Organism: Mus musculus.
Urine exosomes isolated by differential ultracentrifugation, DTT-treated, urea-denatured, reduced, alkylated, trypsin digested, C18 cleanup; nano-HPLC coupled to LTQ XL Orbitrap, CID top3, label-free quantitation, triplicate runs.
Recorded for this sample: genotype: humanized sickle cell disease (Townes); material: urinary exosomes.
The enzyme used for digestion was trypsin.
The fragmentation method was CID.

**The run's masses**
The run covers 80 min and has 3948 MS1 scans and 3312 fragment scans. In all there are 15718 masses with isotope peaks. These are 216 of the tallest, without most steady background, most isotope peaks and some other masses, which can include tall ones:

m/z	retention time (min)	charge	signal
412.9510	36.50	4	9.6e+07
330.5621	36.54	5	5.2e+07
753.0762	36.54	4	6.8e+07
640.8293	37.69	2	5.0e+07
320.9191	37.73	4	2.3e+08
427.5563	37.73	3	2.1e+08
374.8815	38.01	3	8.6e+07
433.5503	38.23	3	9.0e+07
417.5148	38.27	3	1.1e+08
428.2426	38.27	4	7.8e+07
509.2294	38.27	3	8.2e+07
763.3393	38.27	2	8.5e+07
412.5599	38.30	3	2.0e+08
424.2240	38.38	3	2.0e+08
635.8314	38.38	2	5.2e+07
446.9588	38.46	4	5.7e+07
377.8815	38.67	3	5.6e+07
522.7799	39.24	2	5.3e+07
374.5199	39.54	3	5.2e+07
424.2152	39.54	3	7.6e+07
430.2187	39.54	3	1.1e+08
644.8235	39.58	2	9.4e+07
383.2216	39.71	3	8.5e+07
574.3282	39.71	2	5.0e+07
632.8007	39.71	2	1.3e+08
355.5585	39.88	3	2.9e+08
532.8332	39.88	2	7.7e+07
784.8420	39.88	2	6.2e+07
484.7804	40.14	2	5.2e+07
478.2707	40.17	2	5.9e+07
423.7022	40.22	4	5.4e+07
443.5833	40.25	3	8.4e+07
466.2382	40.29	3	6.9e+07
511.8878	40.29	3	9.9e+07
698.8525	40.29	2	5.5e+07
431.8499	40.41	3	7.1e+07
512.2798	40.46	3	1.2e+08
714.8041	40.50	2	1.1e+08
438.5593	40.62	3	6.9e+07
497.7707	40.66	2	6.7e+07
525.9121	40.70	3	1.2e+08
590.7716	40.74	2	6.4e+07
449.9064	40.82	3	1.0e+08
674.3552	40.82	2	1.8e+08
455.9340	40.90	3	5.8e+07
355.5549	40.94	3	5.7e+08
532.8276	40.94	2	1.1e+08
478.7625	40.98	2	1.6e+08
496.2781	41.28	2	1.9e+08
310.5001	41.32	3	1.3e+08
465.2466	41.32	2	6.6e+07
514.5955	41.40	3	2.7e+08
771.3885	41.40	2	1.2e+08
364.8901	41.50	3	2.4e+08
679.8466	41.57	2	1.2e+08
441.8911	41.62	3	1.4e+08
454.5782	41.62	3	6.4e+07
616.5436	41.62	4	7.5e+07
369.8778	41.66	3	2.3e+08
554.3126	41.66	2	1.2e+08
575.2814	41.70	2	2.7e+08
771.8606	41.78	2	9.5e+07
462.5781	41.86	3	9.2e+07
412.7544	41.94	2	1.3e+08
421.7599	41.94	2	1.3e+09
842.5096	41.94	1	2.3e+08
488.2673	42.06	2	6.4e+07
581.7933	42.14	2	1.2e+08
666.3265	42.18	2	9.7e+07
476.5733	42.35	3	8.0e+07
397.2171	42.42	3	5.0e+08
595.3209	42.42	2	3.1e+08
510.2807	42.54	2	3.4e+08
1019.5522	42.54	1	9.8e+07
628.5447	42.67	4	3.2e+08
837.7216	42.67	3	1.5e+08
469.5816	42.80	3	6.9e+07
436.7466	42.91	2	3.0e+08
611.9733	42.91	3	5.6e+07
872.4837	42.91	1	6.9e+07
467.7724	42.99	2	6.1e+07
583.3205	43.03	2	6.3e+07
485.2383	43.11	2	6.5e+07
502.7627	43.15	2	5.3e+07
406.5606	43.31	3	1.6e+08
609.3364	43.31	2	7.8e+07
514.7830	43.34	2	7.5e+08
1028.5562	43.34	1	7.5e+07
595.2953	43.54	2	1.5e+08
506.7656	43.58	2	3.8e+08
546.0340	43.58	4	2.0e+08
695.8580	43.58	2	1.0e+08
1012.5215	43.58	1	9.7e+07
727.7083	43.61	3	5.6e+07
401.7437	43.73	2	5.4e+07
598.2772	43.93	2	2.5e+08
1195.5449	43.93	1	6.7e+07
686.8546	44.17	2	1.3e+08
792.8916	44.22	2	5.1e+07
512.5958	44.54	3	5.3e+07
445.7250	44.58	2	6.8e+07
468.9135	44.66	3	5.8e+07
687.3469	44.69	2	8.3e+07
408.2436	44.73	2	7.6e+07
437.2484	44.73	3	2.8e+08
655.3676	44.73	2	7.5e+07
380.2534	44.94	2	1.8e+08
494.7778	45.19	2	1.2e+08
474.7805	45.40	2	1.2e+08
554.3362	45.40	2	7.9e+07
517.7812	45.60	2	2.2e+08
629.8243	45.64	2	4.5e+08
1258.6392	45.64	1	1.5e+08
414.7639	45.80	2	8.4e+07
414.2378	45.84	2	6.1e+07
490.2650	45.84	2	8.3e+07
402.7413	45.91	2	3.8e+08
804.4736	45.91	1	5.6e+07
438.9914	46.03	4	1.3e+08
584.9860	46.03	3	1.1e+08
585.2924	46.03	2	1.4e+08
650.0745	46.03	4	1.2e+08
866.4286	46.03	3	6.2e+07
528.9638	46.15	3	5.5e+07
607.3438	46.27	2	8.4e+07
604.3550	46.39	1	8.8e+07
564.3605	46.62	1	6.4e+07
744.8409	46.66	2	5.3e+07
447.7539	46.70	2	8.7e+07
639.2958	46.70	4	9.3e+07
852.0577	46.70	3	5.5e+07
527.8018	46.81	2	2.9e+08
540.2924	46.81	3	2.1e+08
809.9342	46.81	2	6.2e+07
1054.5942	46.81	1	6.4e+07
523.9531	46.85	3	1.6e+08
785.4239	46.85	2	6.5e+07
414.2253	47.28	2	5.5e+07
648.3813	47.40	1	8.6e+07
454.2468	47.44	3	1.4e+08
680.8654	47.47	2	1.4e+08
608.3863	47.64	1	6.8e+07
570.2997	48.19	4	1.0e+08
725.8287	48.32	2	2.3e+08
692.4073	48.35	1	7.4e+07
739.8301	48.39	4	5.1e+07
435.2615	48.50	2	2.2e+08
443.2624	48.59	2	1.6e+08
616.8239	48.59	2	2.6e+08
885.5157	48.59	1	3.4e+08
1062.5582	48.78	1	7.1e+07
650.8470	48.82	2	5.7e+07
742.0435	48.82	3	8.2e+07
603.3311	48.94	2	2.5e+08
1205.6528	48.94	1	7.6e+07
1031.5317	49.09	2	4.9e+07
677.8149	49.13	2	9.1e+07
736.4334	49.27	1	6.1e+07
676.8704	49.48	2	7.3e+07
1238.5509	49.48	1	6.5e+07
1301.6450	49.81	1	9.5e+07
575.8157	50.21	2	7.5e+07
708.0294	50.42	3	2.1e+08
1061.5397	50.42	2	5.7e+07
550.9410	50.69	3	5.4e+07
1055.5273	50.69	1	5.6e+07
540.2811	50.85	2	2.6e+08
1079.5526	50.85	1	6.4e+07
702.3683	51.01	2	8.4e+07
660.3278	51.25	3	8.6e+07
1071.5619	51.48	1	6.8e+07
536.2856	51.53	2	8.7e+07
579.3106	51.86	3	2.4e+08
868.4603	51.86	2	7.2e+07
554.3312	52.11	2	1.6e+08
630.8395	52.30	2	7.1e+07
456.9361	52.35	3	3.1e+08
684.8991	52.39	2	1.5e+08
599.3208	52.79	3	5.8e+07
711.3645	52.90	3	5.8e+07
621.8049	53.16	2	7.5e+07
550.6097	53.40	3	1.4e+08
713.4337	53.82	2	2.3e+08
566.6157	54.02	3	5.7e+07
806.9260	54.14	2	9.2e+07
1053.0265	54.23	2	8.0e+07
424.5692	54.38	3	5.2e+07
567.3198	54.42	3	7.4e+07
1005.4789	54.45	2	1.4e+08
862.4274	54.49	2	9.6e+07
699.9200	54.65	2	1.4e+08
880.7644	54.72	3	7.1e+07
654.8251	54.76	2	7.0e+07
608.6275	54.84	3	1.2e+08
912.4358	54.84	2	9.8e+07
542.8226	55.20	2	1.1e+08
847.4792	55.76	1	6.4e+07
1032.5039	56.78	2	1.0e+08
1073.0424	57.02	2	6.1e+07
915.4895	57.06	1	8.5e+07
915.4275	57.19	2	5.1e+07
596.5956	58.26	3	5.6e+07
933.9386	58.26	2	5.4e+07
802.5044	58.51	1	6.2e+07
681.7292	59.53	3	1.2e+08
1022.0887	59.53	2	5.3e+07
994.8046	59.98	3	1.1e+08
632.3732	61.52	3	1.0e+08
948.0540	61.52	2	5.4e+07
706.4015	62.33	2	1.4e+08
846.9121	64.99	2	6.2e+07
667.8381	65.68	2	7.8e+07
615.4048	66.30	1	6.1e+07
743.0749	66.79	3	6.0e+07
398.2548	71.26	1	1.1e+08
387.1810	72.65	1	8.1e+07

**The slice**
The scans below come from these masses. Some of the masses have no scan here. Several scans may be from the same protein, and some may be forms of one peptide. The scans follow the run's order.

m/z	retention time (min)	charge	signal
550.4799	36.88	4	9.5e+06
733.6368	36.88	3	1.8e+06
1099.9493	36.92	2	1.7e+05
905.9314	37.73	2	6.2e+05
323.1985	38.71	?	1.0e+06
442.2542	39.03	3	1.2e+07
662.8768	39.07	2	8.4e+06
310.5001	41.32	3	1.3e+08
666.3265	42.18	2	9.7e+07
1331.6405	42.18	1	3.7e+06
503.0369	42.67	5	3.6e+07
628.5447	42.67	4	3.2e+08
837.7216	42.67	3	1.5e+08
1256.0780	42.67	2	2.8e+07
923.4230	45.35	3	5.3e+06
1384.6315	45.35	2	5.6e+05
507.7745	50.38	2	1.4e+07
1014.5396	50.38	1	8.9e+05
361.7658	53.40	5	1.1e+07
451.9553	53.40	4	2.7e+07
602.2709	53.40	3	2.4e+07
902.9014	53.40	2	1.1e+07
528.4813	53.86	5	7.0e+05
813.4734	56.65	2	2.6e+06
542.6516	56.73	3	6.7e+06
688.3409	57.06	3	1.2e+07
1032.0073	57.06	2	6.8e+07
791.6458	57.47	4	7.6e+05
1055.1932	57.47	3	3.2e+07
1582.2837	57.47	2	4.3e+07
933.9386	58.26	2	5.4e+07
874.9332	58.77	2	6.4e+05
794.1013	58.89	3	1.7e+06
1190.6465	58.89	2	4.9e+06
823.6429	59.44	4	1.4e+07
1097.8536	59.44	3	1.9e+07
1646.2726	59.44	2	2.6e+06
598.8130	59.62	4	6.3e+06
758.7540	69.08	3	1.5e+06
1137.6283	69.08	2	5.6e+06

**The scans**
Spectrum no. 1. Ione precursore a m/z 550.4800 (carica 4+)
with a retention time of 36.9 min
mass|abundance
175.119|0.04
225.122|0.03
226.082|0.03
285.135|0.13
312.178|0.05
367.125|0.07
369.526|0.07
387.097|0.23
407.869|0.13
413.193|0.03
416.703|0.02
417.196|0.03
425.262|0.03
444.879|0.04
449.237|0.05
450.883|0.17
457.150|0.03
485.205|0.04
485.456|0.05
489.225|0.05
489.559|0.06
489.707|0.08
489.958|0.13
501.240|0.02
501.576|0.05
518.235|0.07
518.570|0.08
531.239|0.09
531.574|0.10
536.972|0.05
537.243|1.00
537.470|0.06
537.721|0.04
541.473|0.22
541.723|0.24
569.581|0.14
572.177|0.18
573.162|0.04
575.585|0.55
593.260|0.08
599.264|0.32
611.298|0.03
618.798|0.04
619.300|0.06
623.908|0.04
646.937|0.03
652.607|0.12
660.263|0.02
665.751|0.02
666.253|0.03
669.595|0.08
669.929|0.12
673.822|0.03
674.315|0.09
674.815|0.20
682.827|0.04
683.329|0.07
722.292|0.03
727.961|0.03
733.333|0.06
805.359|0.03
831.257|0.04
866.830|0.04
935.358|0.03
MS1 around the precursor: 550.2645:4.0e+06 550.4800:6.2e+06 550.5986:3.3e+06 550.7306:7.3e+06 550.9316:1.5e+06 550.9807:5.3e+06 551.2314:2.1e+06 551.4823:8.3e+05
Peptide: QDC[Carbamidomethyl]ADGSDEDRVLC[Carbamidomethyl]EHHR
Conf.: 99%
Fragment annotation: y1 175.119; y3²⁺ 225.122; b2-H2O 226.082; y2 312.178; y8³⁺ 369.526; b3-NH3 387.097; y9³⁺ 407.869; y6-H2O²⁺ 417.196; y3 449.237; y10³⁺ 450.883; b4-H2O 457.150; y11³⁺ 489.225; y11³⁺ 13C 489.559; y16⁴⁺ 489.707; y16⁴⁺ 13C 489.958; y12³⁺ 518.235; y12³⁺ 13C 518.570; y13³⁺ 537.243; b5-H2O 572.177; b5-NH3 573.162; y14³⁺ 575.585; y15³⁺ 599.264; y9²⁺ 611.298; y16³⁺ 652.607; b12-H2O²⁺ 665.751; b12-H2O²⁺ 13C 666.253; b13-H2O²⁺ 722.292; y11²⁺ 733.333; y13²⁺ 805.359; b8-H2O 831.257; b15-H2O²⁺ 866.830; b16-H2O²⁺ 935.358

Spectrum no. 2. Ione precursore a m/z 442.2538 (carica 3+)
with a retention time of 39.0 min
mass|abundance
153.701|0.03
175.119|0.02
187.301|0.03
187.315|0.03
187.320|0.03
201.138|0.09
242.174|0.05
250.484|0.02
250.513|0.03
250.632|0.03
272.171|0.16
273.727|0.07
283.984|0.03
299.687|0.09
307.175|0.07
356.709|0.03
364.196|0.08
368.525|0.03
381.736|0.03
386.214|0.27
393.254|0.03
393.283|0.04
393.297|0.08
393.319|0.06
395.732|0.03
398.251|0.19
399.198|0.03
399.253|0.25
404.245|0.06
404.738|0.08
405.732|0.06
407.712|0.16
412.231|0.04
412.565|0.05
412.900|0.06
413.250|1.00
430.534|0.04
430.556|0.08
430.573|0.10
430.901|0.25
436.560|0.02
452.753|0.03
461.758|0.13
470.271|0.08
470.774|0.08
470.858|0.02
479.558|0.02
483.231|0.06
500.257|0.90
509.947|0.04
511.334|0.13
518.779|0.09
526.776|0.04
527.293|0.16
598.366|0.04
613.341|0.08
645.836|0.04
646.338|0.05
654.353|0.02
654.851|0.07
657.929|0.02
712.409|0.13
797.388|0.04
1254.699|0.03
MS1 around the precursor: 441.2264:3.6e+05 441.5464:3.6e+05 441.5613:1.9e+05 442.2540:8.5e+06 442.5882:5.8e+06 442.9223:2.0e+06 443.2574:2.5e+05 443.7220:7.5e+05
Peptide: RQIISNLNNPR
Conf.: 99%
Fragment annotation: y1 175.119; y4²⁺ 250.632; y2 272.171; b5²⁺ 299.687; y5²⁺ 307.175; b6²⁺ 356.709; y6²⁺ 364.196; y3 386.214; b3 398.251; y7-NH3²⁺ 399.198; b7-H2O²⁺ 404.245; b7-NH3²⁺ 404.738; y7²⁺ 407.712; b7²⁺ 413.250; b8-NH3²⁺ 461.758; b8²⁺ 470.271; b8²⁺ 13C 470.774; y4-NH3 483.231; y4 500.257; b4 511.334; b9-NH3²⁺ 518.779; b9²⁺ 527.293; b5 598.366; y5 613.341; b6 712.409; y7-NH3 797.388

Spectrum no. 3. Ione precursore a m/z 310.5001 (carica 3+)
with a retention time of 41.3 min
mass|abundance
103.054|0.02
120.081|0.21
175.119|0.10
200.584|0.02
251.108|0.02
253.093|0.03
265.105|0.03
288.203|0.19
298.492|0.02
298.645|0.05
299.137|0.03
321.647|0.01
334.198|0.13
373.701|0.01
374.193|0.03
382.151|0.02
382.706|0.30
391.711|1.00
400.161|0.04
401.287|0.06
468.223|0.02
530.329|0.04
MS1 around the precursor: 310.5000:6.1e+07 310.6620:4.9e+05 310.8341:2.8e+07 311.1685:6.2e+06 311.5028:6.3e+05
Peptide: HFDEILR
Conf.: 70%
Fragment annotation: imm(F) 120.081; y1 175.119; b3²⁺ 200.584; b4²⁺ 265.105; y2 288.203; b5²⁺ 321.647; b3-H2O 382.151; b3 400.161; y3 401.287; y4 530.329

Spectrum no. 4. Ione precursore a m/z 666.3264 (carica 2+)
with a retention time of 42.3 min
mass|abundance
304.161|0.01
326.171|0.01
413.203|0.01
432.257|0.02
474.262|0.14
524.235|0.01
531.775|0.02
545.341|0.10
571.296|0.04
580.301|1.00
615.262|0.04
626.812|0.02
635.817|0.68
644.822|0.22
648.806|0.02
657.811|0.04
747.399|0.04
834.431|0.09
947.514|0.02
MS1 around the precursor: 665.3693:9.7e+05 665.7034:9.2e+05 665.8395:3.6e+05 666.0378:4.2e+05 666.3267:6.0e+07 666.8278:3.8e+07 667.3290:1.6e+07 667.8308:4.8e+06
Peptide: [Carbamyl]-EPDLSSDIKER
Conf.: 85%
Fragment annotation: y2 304.161; int(PDL) 326.171; int(PDLS) 413.203; y3 432.257; y8²⁺ 474.262; y9²⁺ 531.775; y4 545.341; y10-H2O²⁺ 571.296; y10²⁺ 580.301; int(PDLSSD) 615.262; precursor-NH3²⁺ 657.811; y6 747.399; y7 834.431; y8 947.514

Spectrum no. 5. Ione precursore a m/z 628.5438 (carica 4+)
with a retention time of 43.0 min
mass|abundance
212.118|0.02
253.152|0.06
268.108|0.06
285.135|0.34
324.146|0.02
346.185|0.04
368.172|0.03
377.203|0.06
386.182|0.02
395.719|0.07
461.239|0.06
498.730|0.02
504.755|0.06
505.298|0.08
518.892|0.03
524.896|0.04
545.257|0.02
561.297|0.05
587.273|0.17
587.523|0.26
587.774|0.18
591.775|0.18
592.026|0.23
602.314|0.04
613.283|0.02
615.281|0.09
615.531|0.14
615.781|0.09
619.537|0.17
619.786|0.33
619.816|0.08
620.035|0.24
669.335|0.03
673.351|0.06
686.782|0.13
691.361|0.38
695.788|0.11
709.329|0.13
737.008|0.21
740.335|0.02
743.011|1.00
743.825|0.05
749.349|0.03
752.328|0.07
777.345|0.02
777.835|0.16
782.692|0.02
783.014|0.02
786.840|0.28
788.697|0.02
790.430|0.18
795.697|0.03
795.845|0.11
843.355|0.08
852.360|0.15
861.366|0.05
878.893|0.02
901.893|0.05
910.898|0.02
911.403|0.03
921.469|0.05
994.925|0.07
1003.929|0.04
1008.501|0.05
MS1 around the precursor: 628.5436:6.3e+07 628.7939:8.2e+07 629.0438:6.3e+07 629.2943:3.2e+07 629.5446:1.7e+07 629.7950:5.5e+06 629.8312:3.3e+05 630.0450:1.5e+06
Peptide: FHTVRDEEC[Carbamidomethyl]SELSMVADKTEK
Conf.: 99%
Fragment annotation: y4²⁺ 253.152; b2 285.135; y6²⁺ 346.185; b3-H2O 368.172; y3 377.203; b3 386.182; y7²⁺ 395.719; y8²⁺ 461.239; b8-H2O²⁺ 498.730; y9²⁺ 504.755; y4 505.298; y10²⁺ 561.297; y20⁴⁺ 591.775; y20⁴⁺ 13C 592.026; y5-H2O 602.314; y12²⁺ 669.335; y6-H2O 673.351; b11-H2O²⁺ 686.782; y6 691.361; b11²⁺ 695.788; y18³⁺ 709.329; y19³⁺ 743.011; y13²⁺ 749.349; b12²⁺ 752.328; b13-H2O²⁺ 786.840; y20³⁺ 788.697; y7 790.430; b13²⁺ 795.845; b14-H2O²⁺ 852.360; b14²⁺ 861.366; b15-H2O²⁺ 901.893; b15²⁺ 910.898; b15²⁺ 13C 911.403; y8 921.469; b17-H2O²⁺ 994.925; b17²⁺ 1003.929; y9 1008.501

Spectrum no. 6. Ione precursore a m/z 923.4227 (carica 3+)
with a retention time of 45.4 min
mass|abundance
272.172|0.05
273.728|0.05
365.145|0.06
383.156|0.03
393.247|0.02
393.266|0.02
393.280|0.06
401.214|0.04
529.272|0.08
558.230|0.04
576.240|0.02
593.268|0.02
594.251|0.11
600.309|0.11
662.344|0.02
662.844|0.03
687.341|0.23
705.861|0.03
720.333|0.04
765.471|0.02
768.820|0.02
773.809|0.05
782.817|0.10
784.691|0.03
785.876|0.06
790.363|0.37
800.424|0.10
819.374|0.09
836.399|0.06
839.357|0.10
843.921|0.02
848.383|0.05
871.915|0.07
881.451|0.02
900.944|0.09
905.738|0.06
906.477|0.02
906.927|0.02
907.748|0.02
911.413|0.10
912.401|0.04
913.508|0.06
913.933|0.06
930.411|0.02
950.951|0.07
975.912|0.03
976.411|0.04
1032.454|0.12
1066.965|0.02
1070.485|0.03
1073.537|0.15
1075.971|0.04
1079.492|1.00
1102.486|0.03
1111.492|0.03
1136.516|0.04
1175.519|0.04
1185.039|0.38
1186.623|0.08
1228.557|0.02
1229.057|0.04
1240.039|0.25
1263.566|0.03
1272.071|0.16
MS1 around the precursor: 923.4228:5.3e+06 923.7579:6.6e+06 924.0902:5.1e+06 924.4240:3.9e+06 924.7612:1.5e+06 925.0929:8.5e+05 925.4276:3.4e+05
Peptide: QPSSPNPC[Carbamidomethyl]ASATC[Carbamidomethyl]SHLC[Carbamidomethyl]LLSAQEPR
Conf.: 99%
Fragment annotation: y2 272.172; b4-NH3 383.156; y3 401.214; y4 529.272; b6-H2O 593.268; b6-NH3 594.251; y5 600.309; y11²⁺ 662.344; y11²⁺ 13C 662.844; y6 687.341; y12²⁺ 705.861; b15-H2O²⁺ 782.817; y13²⁺ 785.876; y7 800.424; y22³⁺ 819.374; y14²⁺ 836.399; b16-H2O²⁺ 839.357; y23³⁺ 848.383; y15²⁺ 871.915; y16-NH3²⁺ 906.927; y8 913.508; y17²⁺ 950.951; b18-H2O²⁺ 975.912; b18-NH3²⁺ 976.411; b19-H2O²⁺ 1032.454; y19-H2O²⁺ 1070.485; y9 1073.537; b20-H2O²⁺ 1075.971; y19²⁺ 1079.492; b21-H2O²⁺ 1111.492; y20²⁺ 1136.516; b22-H2O²⁺ 1175.519; y21²⁺ 1185.039; y10 1186.623; y22²⁺ 1228.557; y22²⁺ 13C 1229.057; b23-H2O²⁺ 1240.039; y23-NH3²⁺ 1263.566; y23²⁺ 1272.071

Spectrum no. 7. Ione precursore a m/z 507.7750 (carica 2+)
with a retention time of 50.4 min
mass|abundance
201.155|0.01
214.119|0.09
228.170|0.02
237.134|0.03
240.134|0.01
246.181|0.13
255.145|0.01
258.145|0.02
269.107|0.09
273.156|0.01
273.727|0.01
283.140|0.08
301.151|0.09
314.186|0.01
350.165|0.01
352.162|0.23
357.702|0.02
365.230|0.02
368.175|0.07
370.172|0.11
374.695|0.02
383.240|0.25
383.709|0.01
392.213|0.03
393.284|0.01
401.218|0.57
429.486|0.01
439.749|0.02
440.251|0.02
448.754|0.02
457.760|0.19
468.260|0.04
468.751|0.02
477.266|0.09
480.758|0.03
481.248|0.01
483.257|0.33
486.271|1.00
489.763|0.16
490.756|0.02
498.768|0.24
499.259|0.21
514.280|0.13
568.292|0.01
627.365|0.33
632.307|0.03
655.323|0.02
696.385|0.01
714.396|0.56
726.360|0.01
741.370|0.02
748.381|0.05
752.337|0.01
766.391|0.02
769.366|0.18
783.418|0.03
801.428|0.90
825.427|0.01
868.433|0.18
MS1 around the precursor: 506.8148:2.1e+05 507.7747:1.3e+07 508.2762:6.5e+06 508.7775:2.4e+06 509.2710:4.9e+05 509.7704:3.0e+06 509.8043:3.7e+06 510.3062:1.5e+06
Peptide: [Carbamyl]-GISSIMHVK
Conf.: 90%
Fragment annotation: b2 214.119; y2-H2O 228.170; int(HV) 237.134; y2 246.181; int(MH) 269.107; a3 273.156; b3-H2O 283.140; b3 301.151; y5²⁺ 314.186; y6²⁺ 357.702; y3-H2O 365.230; int(MHV) 368.175; b4-H2O 370.172; y3 383.240; y7-H2O²⁺ 392.213; y7²⁺ 401.218; y8-H2O²⁺ 448.754; y8²⁺ 457.760; b5-H2O 483.257; precursor-H2O²⁺ 498.768; precursor-NH3²⁺ 499.259; y4 514.280; y5 627.365; b6 632.307; y6-H2O 696.385; y6 714.396; a7 741.370; b7 769.366; y7-H2O 783.418; y7 801.428; b8 868.433

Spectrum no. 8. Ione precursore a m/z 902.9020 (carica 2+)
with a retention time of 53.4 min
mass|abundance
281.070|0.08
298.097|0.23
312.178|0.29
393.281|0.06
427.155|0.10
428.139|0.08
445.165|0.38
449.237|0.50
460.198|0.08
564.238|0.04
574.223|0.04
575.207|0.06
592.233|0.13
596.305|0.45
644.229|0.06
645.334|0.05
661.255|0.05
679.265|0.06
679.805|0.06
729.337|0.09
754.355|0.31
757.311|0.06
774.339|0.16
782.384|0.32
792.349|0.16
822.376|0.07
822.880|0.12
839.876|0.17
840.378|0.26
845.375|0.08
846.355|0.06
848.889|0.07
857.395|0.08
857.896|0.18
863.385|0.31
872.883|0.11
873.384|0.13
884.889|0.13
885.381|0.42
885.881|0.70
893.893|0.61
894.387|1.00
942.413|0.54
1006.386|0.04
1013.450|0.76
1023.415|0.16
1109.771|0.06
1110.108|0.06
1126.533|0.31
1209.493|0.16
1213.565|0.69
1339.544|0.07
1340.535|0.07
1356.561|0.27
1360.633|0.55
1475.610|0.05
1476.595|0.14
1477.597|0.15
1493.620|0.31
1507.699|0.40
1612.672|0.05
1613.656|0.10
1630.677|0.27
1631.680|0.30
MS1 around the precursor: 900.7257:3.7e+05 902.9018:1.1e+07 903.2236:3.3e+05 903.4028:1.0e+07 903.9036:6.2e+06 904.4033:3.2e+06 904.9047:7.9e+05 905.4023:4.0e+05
Peptide: C[Carbamidomethyl]HFFSLAC[Carbamidomethyl]WFHHR
Conf.: 99%
Fragment annotation: b2 298.097; y2 312.178; b3-H2O 427.155; b3 445.165; y3 449.237; a4 564.238; b4-H2O 574.223; b4 592.233; y4 596.305; b5-H2O 661.255; b5 679.265; y11²⁺ 754.355; b6-H2O 774.339; y5 782.384; b6 792.349; y12²⁺ 822.880; b7-H2O 845.375; b7 863.385; precursor-H2O²⁺ 893.893; precursor-NH3²⁺ 894.387; y6 942.413; y7 1013.450; b8 1023.415; y8 1126.533; b9 1209.493; y9 1213.565; b10 1356.561; y10 1360.633; b11-H2O 1475.610; b11 1493.620; y11 1507.699; b12-H2O 1612.672; b12 1630.677; b12 13C 1631.680

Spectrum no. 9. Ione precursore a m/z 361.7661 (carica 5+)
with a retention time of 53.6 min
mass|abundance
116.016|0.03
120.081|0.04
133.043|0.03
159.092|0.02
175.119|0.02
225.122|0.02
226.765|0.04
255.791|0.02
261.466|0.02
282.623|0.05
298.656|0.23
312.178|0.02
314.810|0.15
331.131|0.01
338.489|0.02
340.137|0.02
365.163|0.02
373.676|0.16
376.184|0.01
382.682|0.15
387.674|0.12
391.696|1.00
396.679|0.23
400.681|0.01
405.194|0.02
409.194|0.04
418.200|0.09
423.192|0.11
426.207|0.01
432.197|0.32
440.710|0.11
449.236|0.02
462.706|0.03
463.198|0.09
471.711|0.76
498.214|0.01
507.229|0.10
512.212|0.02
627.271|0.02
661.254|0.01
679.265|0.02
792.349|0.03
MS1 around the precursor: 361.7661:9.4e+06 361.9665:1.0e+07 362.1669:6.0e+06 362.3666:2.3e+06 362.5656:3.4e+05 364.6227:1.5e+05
Same neutral mass as scan 8, in a different charge state and at about the same time. Recurring here: scan 8's b5, b6, y2 and y3.
Peptide: C[Carbamidomethyl]HFFSLAC[Carbamidomethyl]WFHHR
Conf.: 99%
Fragment annotation: imm(F) 120.081; a1 133.043; imm(W) 159.092; y1 175.119; y3²⁺ 225.122; y5³⁺ 261.466; y4²⁺ 298.656; y2 312.178; y6³⁺ 314.810; b5-H2O²⁺ 331.131; y7³⁺ 338.489; b5²⁺ 340.137; y8³⁺ 376.184; b6-H2O²⁺ 387.674; y5²⁺ 391.696; b6²⁺ 396.679; y9³⁺ 405.194; b7-H2O²⁺ 423.192; b7²⁺ 432.197; y3 449.236; y6-NH3²⁺ 463.198; y6²⁺ 471.711; y7²⁺ 507.229; b8²⁺ 512.212; b5-H2O 661.254; b5 679.265; b6 792.349

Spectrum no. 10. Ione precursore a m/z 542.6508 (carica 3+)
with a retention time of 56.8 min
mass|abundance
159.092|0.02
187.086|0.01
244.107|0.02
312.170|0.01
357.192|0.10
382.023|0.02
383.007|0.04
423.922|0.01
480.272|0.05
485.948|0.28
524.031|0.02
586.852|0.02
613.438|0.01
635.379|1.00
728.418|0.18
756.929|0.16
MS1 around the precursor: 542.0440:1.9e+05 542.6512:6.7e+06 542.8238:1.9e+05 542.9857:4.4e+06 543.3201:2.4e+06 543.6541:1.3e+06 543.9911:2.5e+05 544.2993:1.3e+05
Peptide: LGWPAGITLDLVSKR
Conf.: 90%
Fragment annotation: imm(W) 159.092; int(GW) 244.107; b3 357.192; y12³⁺ 423.922; y13³⁺ 485.948; y11²⁺ 586.852; y12²⁺ 635.379; y13²⁺ 728.418; y14²⁺ 756.929

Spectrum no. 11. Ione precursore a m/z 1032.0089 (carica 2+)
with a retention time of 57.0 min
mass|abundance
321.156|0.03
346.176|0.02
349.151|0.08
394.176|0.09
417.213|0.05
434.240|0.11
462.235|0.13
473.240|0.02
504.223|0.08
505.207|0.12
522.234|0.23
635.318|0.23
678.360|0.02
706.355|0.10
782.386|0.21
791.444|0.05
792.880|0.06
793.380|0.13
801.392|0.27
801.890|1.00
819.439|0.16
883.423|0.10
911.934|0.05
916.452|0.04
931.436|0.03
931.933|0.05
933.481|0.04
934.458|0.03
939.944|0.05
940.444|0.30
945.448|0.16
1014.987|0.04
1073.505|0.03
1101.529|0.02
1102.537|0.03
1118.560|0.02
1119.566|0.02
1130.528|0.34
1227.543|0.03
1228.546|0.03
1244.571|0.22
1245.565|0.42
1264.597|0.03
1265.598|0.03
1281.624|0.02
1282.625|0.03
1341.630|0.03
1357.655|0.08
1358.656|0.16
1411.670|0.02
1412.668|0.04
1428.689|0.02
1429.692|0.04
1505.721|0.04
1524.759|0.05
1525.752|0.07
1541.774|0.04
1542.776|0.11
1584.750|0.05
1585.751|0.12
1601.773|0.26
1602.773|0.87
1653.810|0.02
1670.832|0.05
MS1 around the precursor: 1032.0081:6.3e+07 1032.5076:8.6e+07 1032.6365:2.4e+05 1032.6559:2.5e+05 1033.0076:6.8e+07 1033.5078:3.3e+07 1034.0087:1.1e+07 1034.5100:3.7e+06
Peptide: AIGGYPFLNGQYFIQC[Carbamidomethyl]SK
Conf.: 99%
Fragment annotation: int(GQY) 349.151; y3 394.176; a5 434.240; b5 462.235; y4-H2O 504.223; y4-NH3 505.207; y4 522.234; y5 635.318; a7 678.360; b7 706.355; y6 782.386; a8 791.444; y13-NH3²⁺ 792.880; y13²⁺ 801.392; b8 819.439; b9-NH3 916.452; y16-NH3²⁺ 931.436; y16-NH3²⁺ 13C 931.933; b9 933.481; y16²⁺ 939.944; y7 945.448; y8 1073.505; b11-NH3 1101.529; b11-NH3 13C 1102.537; b11 1118.560; b11 13C 1119.566; y9 1130.528; y10-NH3 1227.543; y10-NH3 13C 1228.546; y10 1244.571; b12-NH3 1264.597; b12-NH3 13C 1265.598; b12 1281.624; b12 13C 1282.625; y11 1357.655; b13-NH3 1411.670; b13-NH3 13C 1412.668; b13 1428.689; b14-NH3 1524.759; b14-NH3 13C 1525.752; b14 1541.774; y13-NH3 1584.750; y13 1601.773

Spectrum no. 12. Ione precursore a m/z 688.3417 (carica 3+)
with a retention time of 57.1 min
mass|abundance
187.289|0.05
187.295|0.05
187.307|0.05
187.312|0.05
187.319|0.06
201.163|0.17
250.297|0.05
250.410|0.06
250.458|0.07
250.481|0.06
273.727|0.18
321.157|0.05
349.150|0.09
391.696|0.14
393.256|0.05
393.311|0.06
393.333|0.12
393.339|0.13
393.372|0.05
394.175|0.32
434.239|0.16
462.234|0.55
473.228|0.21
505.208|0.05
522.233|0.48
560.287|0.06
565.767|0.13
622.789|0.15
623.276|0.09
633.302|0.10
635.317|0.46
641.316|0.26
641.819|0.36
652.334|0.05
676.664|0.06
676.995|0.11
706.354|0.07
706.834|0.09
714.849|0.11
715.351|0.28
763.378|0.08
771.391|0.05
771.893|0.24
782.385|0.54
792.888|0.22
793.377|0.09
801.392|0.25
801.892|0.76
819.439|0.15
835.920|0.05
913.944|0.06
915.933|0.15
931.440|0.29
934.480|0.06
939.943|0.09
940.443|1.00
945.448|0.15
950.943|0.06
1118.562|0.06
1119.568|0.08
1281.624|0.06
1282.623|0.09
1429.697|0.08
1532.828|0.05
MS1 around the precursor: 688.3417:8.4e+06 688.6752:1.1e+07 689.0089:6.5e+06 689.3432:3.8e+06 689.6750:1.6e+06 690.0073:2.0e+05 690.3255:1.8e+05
The same neutral mass as scan 11, in a different charge state and at about the same time. Shared peaks include scan 11's b12, y3, y4, y5, y6, y7, y13²⁺ and y16²⁺.
Peptide: AIGGYPFLNGQYFIQC[Carbamidomethyl]SK
Conf.: 99%
Fragment annotation: int(GQY) 349.150; y6²⁺ 391.696; y3 394.175; a5 434.239; b5 462.234; y7²⁺ 473.228; y4-NH3 505.208; y4 522.233; y9²⁺ 565.767; y10²⁺ 622.789; y5 635.317; b7 706.354; y6 782.385; y13²⁺ 801.392; b8 819.439; y16-NH3²⁺ 931.440; y16²⁺ 939.943; y7 945.448; b11 1118.562; b11 13C 1119.568; b12 1281.624; b12 13C 1282.623

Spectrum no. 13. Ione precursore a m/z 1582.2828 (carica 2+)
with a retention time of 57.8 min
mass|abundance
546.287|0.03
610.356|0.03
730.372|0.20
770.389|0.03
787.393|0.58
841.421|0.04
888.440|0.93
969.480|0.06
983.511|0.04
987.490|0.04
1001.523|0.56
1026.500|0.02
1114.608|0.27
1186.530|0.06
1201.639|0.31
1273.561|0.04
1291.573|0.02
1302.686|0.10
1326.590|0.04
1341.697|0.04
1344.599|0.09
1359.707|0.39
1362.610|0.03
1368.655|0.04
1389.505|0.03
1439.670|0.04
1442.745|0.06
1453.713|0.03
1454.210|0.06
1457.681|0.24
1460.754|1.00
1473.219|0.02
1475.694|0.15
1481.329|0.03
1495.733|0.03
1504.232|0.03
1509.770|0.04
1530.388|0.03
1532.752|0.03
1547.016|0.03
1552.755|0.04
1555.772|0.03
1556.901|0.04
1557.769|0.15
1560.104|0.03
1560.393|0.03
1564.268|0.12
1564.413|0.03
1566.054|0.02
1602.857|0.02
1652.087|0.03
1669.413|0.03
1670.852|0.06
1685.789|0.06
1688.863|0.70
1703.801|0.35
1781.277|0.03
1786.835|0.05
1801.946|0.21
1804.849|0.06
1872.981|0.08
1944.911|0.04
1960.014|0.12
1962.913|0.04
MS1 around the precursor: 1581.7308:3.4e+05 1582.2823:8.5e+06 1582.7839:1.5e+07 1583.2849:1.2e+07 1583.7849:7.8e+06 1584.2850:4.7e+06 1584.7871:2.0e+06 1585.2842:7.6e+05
Peptide: VGTGLSLC[Carbamidomethyl]AQGC[Carbamidomethyl]SAILDTGTSLITGPSEEIR
Conf.: 99%
Fragment annotation: y4 546.287; b7-H2O 610.356; y6 730.372; b8-H2O 770.389; y7 787.393; b9-H2O 841.421; y8 888.440; b10-H2O 969.480; y9-H2O 983.511; b10 987.490; y9 1001.523; b11-H2O 1026.500; y10 1114.608; b12-H2O 1186.530; y11 1201.639; b13-H2O 1273.561; b13 1291.573; y12 1302.686; y13-H2O 1341.697; b14-H2O 1344.599; y13 1359.707; b14 1362.610; y26²⁺ 1368.655; y14-H2O 1442.745; y28²⁺ 1453.713; y28²⁺ 13C 1454.210; b15-H2O 1457.681; y14 1460.754; b15 1475.694; y29-NH3²⁺ 1495.733; y29²⁺ 1504.232; y30²⁺ 1532.752; y15-H2O 1557.769; y16-H2O 1670.852; b17-H2O 1685.789; y16 1688.863; b17 1703.801; b18-H2O 1786.835; y17 1801.946; b18 1804.849; y18 1872.981; b20-H2O 1944.911; y19 1960.014; b20 1962.913

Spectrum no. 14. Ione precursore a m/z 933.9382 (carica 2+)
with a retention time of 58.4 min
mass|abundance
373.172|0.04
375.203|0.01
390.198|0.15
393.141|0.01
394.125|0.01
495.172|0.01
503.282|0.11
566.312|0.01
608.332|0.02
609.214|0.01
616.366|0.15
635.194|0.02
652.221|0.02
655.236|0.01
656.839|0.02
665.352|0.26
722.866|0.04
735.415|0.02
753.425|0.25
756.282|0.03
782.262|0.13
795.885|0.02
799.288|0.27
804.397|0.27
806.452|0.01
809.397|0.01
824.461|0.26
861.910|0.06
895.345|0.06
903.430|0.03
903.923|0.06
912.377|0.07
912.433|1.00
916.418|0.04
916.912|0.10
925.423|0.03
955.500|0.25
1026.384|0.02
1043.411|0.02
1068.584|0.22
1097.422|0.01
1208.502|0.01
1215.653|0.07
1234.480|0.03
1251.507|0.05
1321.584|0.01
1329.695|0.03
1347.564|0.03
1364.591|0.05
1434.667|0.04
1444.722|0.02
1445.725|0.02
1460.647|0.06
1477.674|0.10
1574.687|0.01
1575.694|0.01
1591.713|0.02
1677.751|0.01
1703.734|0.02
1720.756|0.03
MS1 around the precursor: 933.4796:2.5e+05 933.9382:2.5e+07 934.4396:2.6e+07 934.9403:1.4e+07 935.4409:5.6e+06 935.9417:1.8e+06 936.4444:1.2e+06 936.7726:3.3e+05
Peptide: [Carbamyl]-TDYDNFLMAHLINEK
Conf.: 55%
Fragment annotation: y3-NH3 373.172; int(NFL) 375.203; y3 390.198; int(YDN) 393.141; int(DYD) 394.125; y4 503.282; y10²⁺ 608.332; y5 616.366; b5-NH3 635.194; b5 652.221; y11-NH3²⁺ 656.839; y11²⁺ 665.352; y12²⁺ 722.866; y6-H2O 735.415; y6 753.425; b6-NH3 782.262; y13-NH3²⁺ 795.885; b6 799.288; y13²⁺ 804.397; y7-H2O 806.452; y7 824.461; y14²⁺ 861.910; b7-NH3 895.345; b7 912.377; precursor-NH3²⁺ 925.423; y8 955.500; b8-NH3 1026.384; b8 1043.411; y9 1068.584; b9-NH3 1097.422; y10 1215.653; b10-NH3 1234.480; b10 1251.507; y11 1329.695; b11-NH3 1347.564; b11 1364.591; y12 1444.722; y12 13C 1445.725; b12-NH3 1460.647; b12 1477.674; b13-NH3 1574.687; b13-NH3 13C 1575.694; b13 1591.713; b14-NH3 1703.734; b14 1720.756

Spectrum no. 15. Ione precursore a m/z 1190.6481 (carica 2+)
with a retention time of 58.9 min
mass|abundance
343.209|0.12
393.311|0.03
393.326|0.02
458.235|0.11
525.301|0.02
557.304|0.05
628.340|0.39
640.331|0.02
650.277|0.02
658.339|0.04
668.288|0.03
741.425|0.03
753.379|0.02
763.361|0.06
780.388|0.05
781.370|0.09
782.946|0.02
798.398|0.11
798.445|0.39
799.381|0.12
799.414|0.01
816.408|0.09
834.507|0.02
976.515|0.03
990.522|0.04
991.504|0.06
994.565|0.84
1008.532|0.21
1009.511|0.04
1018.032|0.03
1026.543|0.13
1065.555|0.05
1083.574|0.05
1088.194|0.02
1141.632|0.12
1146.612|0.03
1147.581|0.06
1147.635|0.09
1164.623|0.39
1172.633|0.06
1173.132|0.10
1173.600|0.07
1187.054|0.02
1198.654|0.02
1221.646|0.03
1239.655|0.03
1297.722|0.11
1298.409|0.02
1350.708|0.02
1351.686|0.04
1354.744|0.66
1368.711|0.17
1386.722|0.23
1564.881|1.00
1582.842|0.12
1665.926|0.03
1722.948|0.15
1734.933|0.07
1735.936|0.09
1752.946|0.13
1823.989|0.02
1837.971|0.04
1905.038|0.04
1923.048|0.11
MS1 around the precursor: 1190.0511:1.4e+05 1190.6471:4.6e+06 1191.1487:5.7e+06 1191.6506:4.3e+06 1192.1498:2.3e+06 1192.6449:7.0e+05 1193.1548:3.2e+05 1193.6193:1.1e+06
Peptide: TLITNDGTPLGVGFPVGIAVDPAR
Conf.: 99%
Fragment annotation: y3 343.209; y4 458.235; b5-H2O 525.301; y5 557.304; y6 628.340; b6-H2O 640.331; b6 658.339; y7 741.425; y16²⁺ 782.946; b8-H2O 798.398; y8 798.445; b8-NH3 799.381; b8 816.408; y20²⁺ 976.515; y10 994.565; b10-H2O 1008.532; b10-NH3 1009.511; y21-H2O²⁺ 1018.032; b10 1026.543; b11-H2O 1065.555; b11 1083.574; y11 1141.632; b12-H2O 1164.623; y12 1198.654; b13-H2O 1221.646; b13 1239.655; y13 1297.722; y14 1354.744; b14-H2O 1368.711; b14 1386.722; y16 1564.881; b16 1582.842; y17 1665.926; y18 1722.948; b18-H2O 1734.933; b18-NH3 1735.936; b18 1752.946; b19 1823.989; y19 1837.971; b20-H2O 1905.038; b20 1923.048

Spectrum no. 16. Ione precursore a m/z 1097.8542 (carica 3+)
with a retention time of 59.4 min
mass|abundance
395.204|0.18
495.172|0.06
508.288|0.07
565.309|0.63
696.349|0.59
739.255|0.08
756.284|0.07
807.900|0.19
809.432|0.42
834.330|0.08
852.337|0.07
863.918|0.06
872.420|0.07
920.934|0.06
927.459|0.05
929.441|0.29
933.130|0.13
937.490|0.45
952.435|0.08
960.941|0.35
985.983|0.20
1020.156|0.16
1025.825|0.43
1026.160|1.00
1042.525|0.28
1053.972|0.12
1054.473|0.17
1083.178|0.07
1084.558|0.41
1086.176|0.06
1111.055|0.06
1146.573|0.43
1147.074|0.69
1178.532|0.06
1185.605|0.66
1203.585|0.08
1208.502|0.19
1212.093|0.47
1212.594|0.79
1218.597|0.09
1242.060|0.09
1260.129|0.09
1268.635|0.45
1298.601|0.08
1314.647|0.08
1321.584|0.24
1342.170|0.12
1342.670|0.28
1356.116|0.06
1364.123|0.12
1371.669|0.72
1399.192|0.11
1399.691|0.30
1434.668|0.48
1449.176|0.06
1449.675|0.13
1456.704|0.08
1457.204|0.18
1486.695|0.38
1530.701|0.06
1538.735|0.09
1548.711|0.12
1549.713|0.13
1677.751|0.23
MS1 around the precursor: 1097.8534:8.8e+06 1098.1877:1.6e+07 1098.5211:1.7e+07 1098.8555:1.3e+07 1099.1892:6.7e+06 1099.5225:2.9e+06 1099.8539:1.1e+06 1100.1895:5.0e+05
Peptide: TDYDNFLMAHLINEKDGETFQLMGLYGR
Conf.: 99%
Fragment annotation: y3 395.204; b4 495.172; y4 508.288; y5 565.309; y6 696.349; b6-NH3 739.255; b6 756.284; y14²⁺ 807.900; y7 809.432; b7-NH3 852.337; y15²⁺ 872.420; y16-NH3²⁺ 920.934; y16²⁺ 929.441; y8 937.490; b16-NH3²⁺ 952.435; b16²⁺ 960.941; y17²⁺ 985.983; y26³⁺ 1025.825; y26³⁺ 13C 1026.160; y18²⁺ 1042.525; b18²⁺ 1053.972; b18²⁺ 13C 1054.473; y9 1084.558; y19²⁺ 1111.055; y20²⁺ 1146.573; y20²⁺ 13C 1147.074; y10 1185.605; y21-NH3²⁺ 1203.585; b10 1208.502; y21²⁺ 1212.093; y21²⁺ 13C 1212.594; b21²⁺ 1242.060; y22-NH3²⁺ 1260.129; y22²⁺ 1268.635; b22²⁺ 1298.601; y11 1314.647; b11 1321.584; y23²⁺ 1342.170; y23²⁺ 13C 1342.670; b23²⁺ 1364.123; y12 1371.669; y24²⁺ 1399.192; y24²⁺ 13C 1399.691; b12 1434.668; b25²⁺ 1449.176; b25²⁺ 13C 1449.675; y25²⁺ 1456.704; y25²⁺ 13C 1457.204; y13 1486.695; b26²⁺ 1530.701; b13 1548.711; b13 13C 1549.713; b14 1677.751

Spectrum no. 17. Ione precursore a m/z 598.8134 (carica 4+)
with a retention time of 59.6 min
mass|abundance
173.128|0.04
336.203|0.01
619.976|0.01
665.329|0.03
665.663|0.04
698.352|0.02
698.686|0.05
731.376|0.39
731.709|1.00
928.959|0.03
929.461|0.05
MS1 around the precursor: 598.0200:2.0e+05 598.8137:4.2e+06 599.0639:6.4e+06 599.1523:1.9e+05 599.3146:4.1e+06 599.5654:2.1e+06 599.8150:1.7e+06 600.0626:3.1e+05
Peptide: SIVVHPAAGYMFLSDWFRPAK
Conf.: 60%
Fragment annotation: a2 173.128; int(VVH) 336.203; y17³⁺ 665.329; y17³⁺ 13C 665.663; y18³⁺ 698.352; y18³⁺ 13C 698.686; y19³⁺ 731.376; y19³⁺ 13C 731.709; y16²⁺ 928.959; y16²⁺ 13C 929.461

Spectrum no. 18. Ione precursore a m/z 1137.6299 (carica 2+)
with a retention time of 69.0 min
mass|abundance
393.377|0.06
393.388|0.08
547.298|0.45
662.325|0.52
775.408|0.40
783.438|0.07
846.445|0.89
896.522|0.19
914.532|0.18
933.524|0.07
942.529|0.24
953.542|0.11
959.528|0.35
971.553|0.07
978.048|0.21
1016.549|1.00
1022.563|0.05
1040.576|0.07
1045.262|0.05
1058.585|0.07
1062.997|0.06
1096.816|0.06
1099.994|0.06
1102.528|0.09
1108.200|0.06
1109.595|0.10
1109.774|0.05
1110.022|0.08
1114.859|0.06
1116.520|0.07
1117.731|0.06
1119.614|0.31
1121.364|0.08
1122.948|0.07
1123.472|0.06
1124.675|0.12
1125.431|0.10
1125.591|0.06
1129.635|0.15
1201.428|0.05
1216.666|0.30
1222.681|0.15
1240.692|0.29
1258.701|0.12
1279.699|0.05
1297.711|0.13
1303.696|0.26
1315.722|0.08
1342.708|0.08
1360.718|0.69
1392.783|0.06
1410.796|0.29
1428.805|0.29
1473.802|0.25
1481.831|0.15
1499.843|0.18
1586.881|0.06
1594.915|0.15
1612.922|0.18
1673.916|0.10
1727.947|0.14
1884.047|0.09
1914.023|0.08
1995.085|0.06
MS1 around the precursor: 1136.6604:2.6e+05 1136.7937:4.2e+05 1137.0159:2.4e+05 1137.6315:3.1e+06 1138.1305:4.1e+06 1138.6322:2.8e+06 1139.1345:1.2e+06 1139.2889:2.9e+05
Peptide: TAFAPLSLLGSSLGLALDWVSR
Conf.: 99%
Fragment annotation: y4 547.298; y5 662.325; y6 775.408; b8-H2O 783.438; y7 846.445; b9-H2O 896.522; b9 914.532; y18-H2O²⁺ 933.524; y18²⁺ 942.529; b10-H2O 953.542; y8 959.528; b10 971.553; y19²⁺ 978.048; y9 1016.549; b11-H2O 1040.576; b11 1058.585; y10 1129.635; y11 1216.666; b13-H2O 1240.692; b13 1258.701; b14-H2O 1297.711; y12 1303.696; b14 1315.722; y13-H2O 1342.708; y13 1360.718; b15-H2O 1410.796; b15 1428.805; y14 1473.802; b16-H2O 1481.831; b16 1499.843; y15 1586.881; b17-H2O 1594.915; b17 1612.922; y16 1673.916; b18 1727.947; y18 1884.047; b19 1914.023; b20-H2O 1995.085

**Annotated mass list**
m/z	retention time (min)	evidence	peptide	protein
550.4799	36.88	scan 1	QDC[Carbamidomethyl]ADGSDEDRVLC[Carbamidomethyl]EHHR	Lrp2
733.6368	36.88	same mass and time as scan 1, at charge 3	QDC[Carbamidomethyl]ADGSDEDRVLC[Carbamidomethyl]EHHR	Lrp2
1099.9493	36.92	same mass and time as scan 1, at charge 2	QDC[Carbamidomethyl]ADGSDEDRVLC[Carbamidomethyl]EHHR	Lrp2
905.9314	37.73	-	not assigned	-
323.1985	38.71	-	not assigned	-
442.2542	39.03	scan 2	RQIISNLNNPR	Lrp2
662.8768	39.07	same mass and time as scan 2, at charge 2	RQIISNLNNPR	Lrp2
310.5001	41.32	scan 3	HFDEILR (uncertain)	-
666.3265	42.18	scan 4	[Carbamyl]-EPDLSSDIKER	Mup11 (or a close relative)
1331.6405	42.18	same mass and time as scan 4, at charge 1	[Carbamyl]-EPDLSSDIKER	Mup11 (or a close relative)
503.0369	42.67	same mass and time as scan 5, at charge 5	FHTVRDEEC[Carbamidomethyl]SELSMVADKTEK	Mup11 (or a close relative)
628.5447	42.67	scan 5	FHTVRDEEC[Carbamidomethyl]SELSMVADKTEK	Mup11 (or a close relative)
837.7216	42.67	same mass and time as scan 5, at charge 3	FHTVRDEEC[Carbamidomethyl]SELSMVADKTEK	Mup11 (or a close relative)
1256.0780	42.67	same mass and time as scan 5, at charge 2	FHTVRDEEC[Carbamidomethyl]SELSMVADKTEK	Mup11 (or a close relative)
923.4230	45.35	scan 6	QPSSPNPC[Carbamidomethyl]ASATC[Carbamidomethyl]SHLC[Carbamidomethyl]LLSAQEPR	Lrp2
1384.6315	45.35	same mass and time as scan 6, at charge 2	QPSSPNPC[Carbamidomethyl]ASATC[Carbamidomethyl]SHLC[Carbamidomethyl]LLSAQEPR	Lrp2
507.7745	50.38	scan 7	[Carbamyl]-GISSIMHVK	Lrp2
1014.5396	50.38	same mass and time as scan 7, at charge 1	[Carbamyl]-GISSIMHVK	Lrp2
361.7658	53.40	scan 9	C[Carbamidomethyl]HFFSLAC[Carbamidomethyl]WFHHR	Napsa
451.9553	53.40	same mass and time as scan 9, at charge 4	C[Carbamidomethyl]HFFSLAC[Carbamidomethyl]WFHHR	Napsa
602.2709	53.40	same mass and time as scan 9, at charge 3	C[Carbamidomethyl]HFFSLAC[Carbamidomethyl]WFHHR	Napsa
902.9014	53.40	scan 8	C[Carbamidomethyl]HFFSLAC[Carbamidomethyl]WFHHR	Napsa
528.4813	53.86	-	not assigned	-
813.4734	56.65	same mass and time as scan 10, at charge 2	LGWPAGITLDLVSKR	Lrp2
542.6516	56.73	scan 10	LGWPAGITLDLVSKR	Lrp2
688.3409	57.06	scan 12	AIGGYPFLNGQYFIQC[Carbamidomethyl]SK	Napsa
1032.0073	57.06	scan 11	AIGGYPFLNGQYFIQC[Carbamidomethyl]SK	Napsa
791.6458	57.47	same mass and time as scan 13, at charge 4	VGTGLSLC[Carbamidomethyl]AQGC[Carbamidomethyl]SAILDTGTSLITGPSEEIR	Napsa
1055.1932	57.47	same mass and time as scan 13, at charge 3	VGTGLSLC[Carbamidomethyl]AQGC[Carbamidomethyl]SAILDTGTSLITGPSEEIR	Napsa
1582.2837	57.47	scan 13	VGTGLSLC[Carbamidomethyl]AQGC[Carbamidomethyl]SAILDTGTSLITGPSEEIR	Napsa
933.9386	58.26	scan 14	[Carbamyl]-TDYDNFLMAHLINEK (uncertain)	Mup11 (or a close relative), if the peptide is right
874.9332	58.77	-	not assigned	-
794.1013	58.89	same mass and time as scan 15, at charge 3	TLITNDGTPLGVGFPVGIAVDPAR	Lrp2
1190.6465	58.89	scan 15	TLITNDGTPLGVGFPVGIAVDPAR	Lrp2
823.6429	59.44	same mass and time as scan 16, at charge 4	TDYDNFLMAHLINEKDGETFQLMGLYGR	Mup11 (or a close relative)
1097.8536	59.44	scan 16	TDYDNFLMAHLINEKDGETFQLMGLYGR	Mup11 (or a close relative)
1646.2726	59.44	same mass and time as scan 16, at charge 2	TDYDNFLMAHLINEKDGETFQLMGLYGR	Mup11 (or a close relative)
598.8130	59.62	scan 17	SIVVHPAAGYMFLSDWFRPAK (uncertain)	Lrp2, if the peptide is right
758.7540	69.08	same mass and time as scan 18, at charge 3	TAFAPLSLLGSSLGLALDWVSR	Lrp2
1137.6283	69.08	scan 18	TAFAPLSLLGSSLGLALDWVSR	Lrp2

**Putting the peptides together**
- Scans 1, 2, 6, 7, 10, 15 and 18: 7 peptides of Low-density lipoprotein receptor-related protein 2 (Lrp2, A2ARV4). These scans cover residues 555-569, 818-828, 952-960, 1698-1722, 1813-1834, 1860-1883 and 3578-3595 of its 4660 residues. Scan 17 may belong here too.
- Scans 4, 5 and 16: 3 peptides of Major urinary protein 11 (Mup11, P04938). These scans cover residues 75-95 and 114-152 of its 181 residues. Each could also come from a close relative. Scan 14 may belong here too.
- Scans 8, 9, 11, 12 and 13: 3 peptides of Napsin-A (Napsa, O09043). These scans cover residues 104-116, 262-292 and 297-314 of its 419 residues.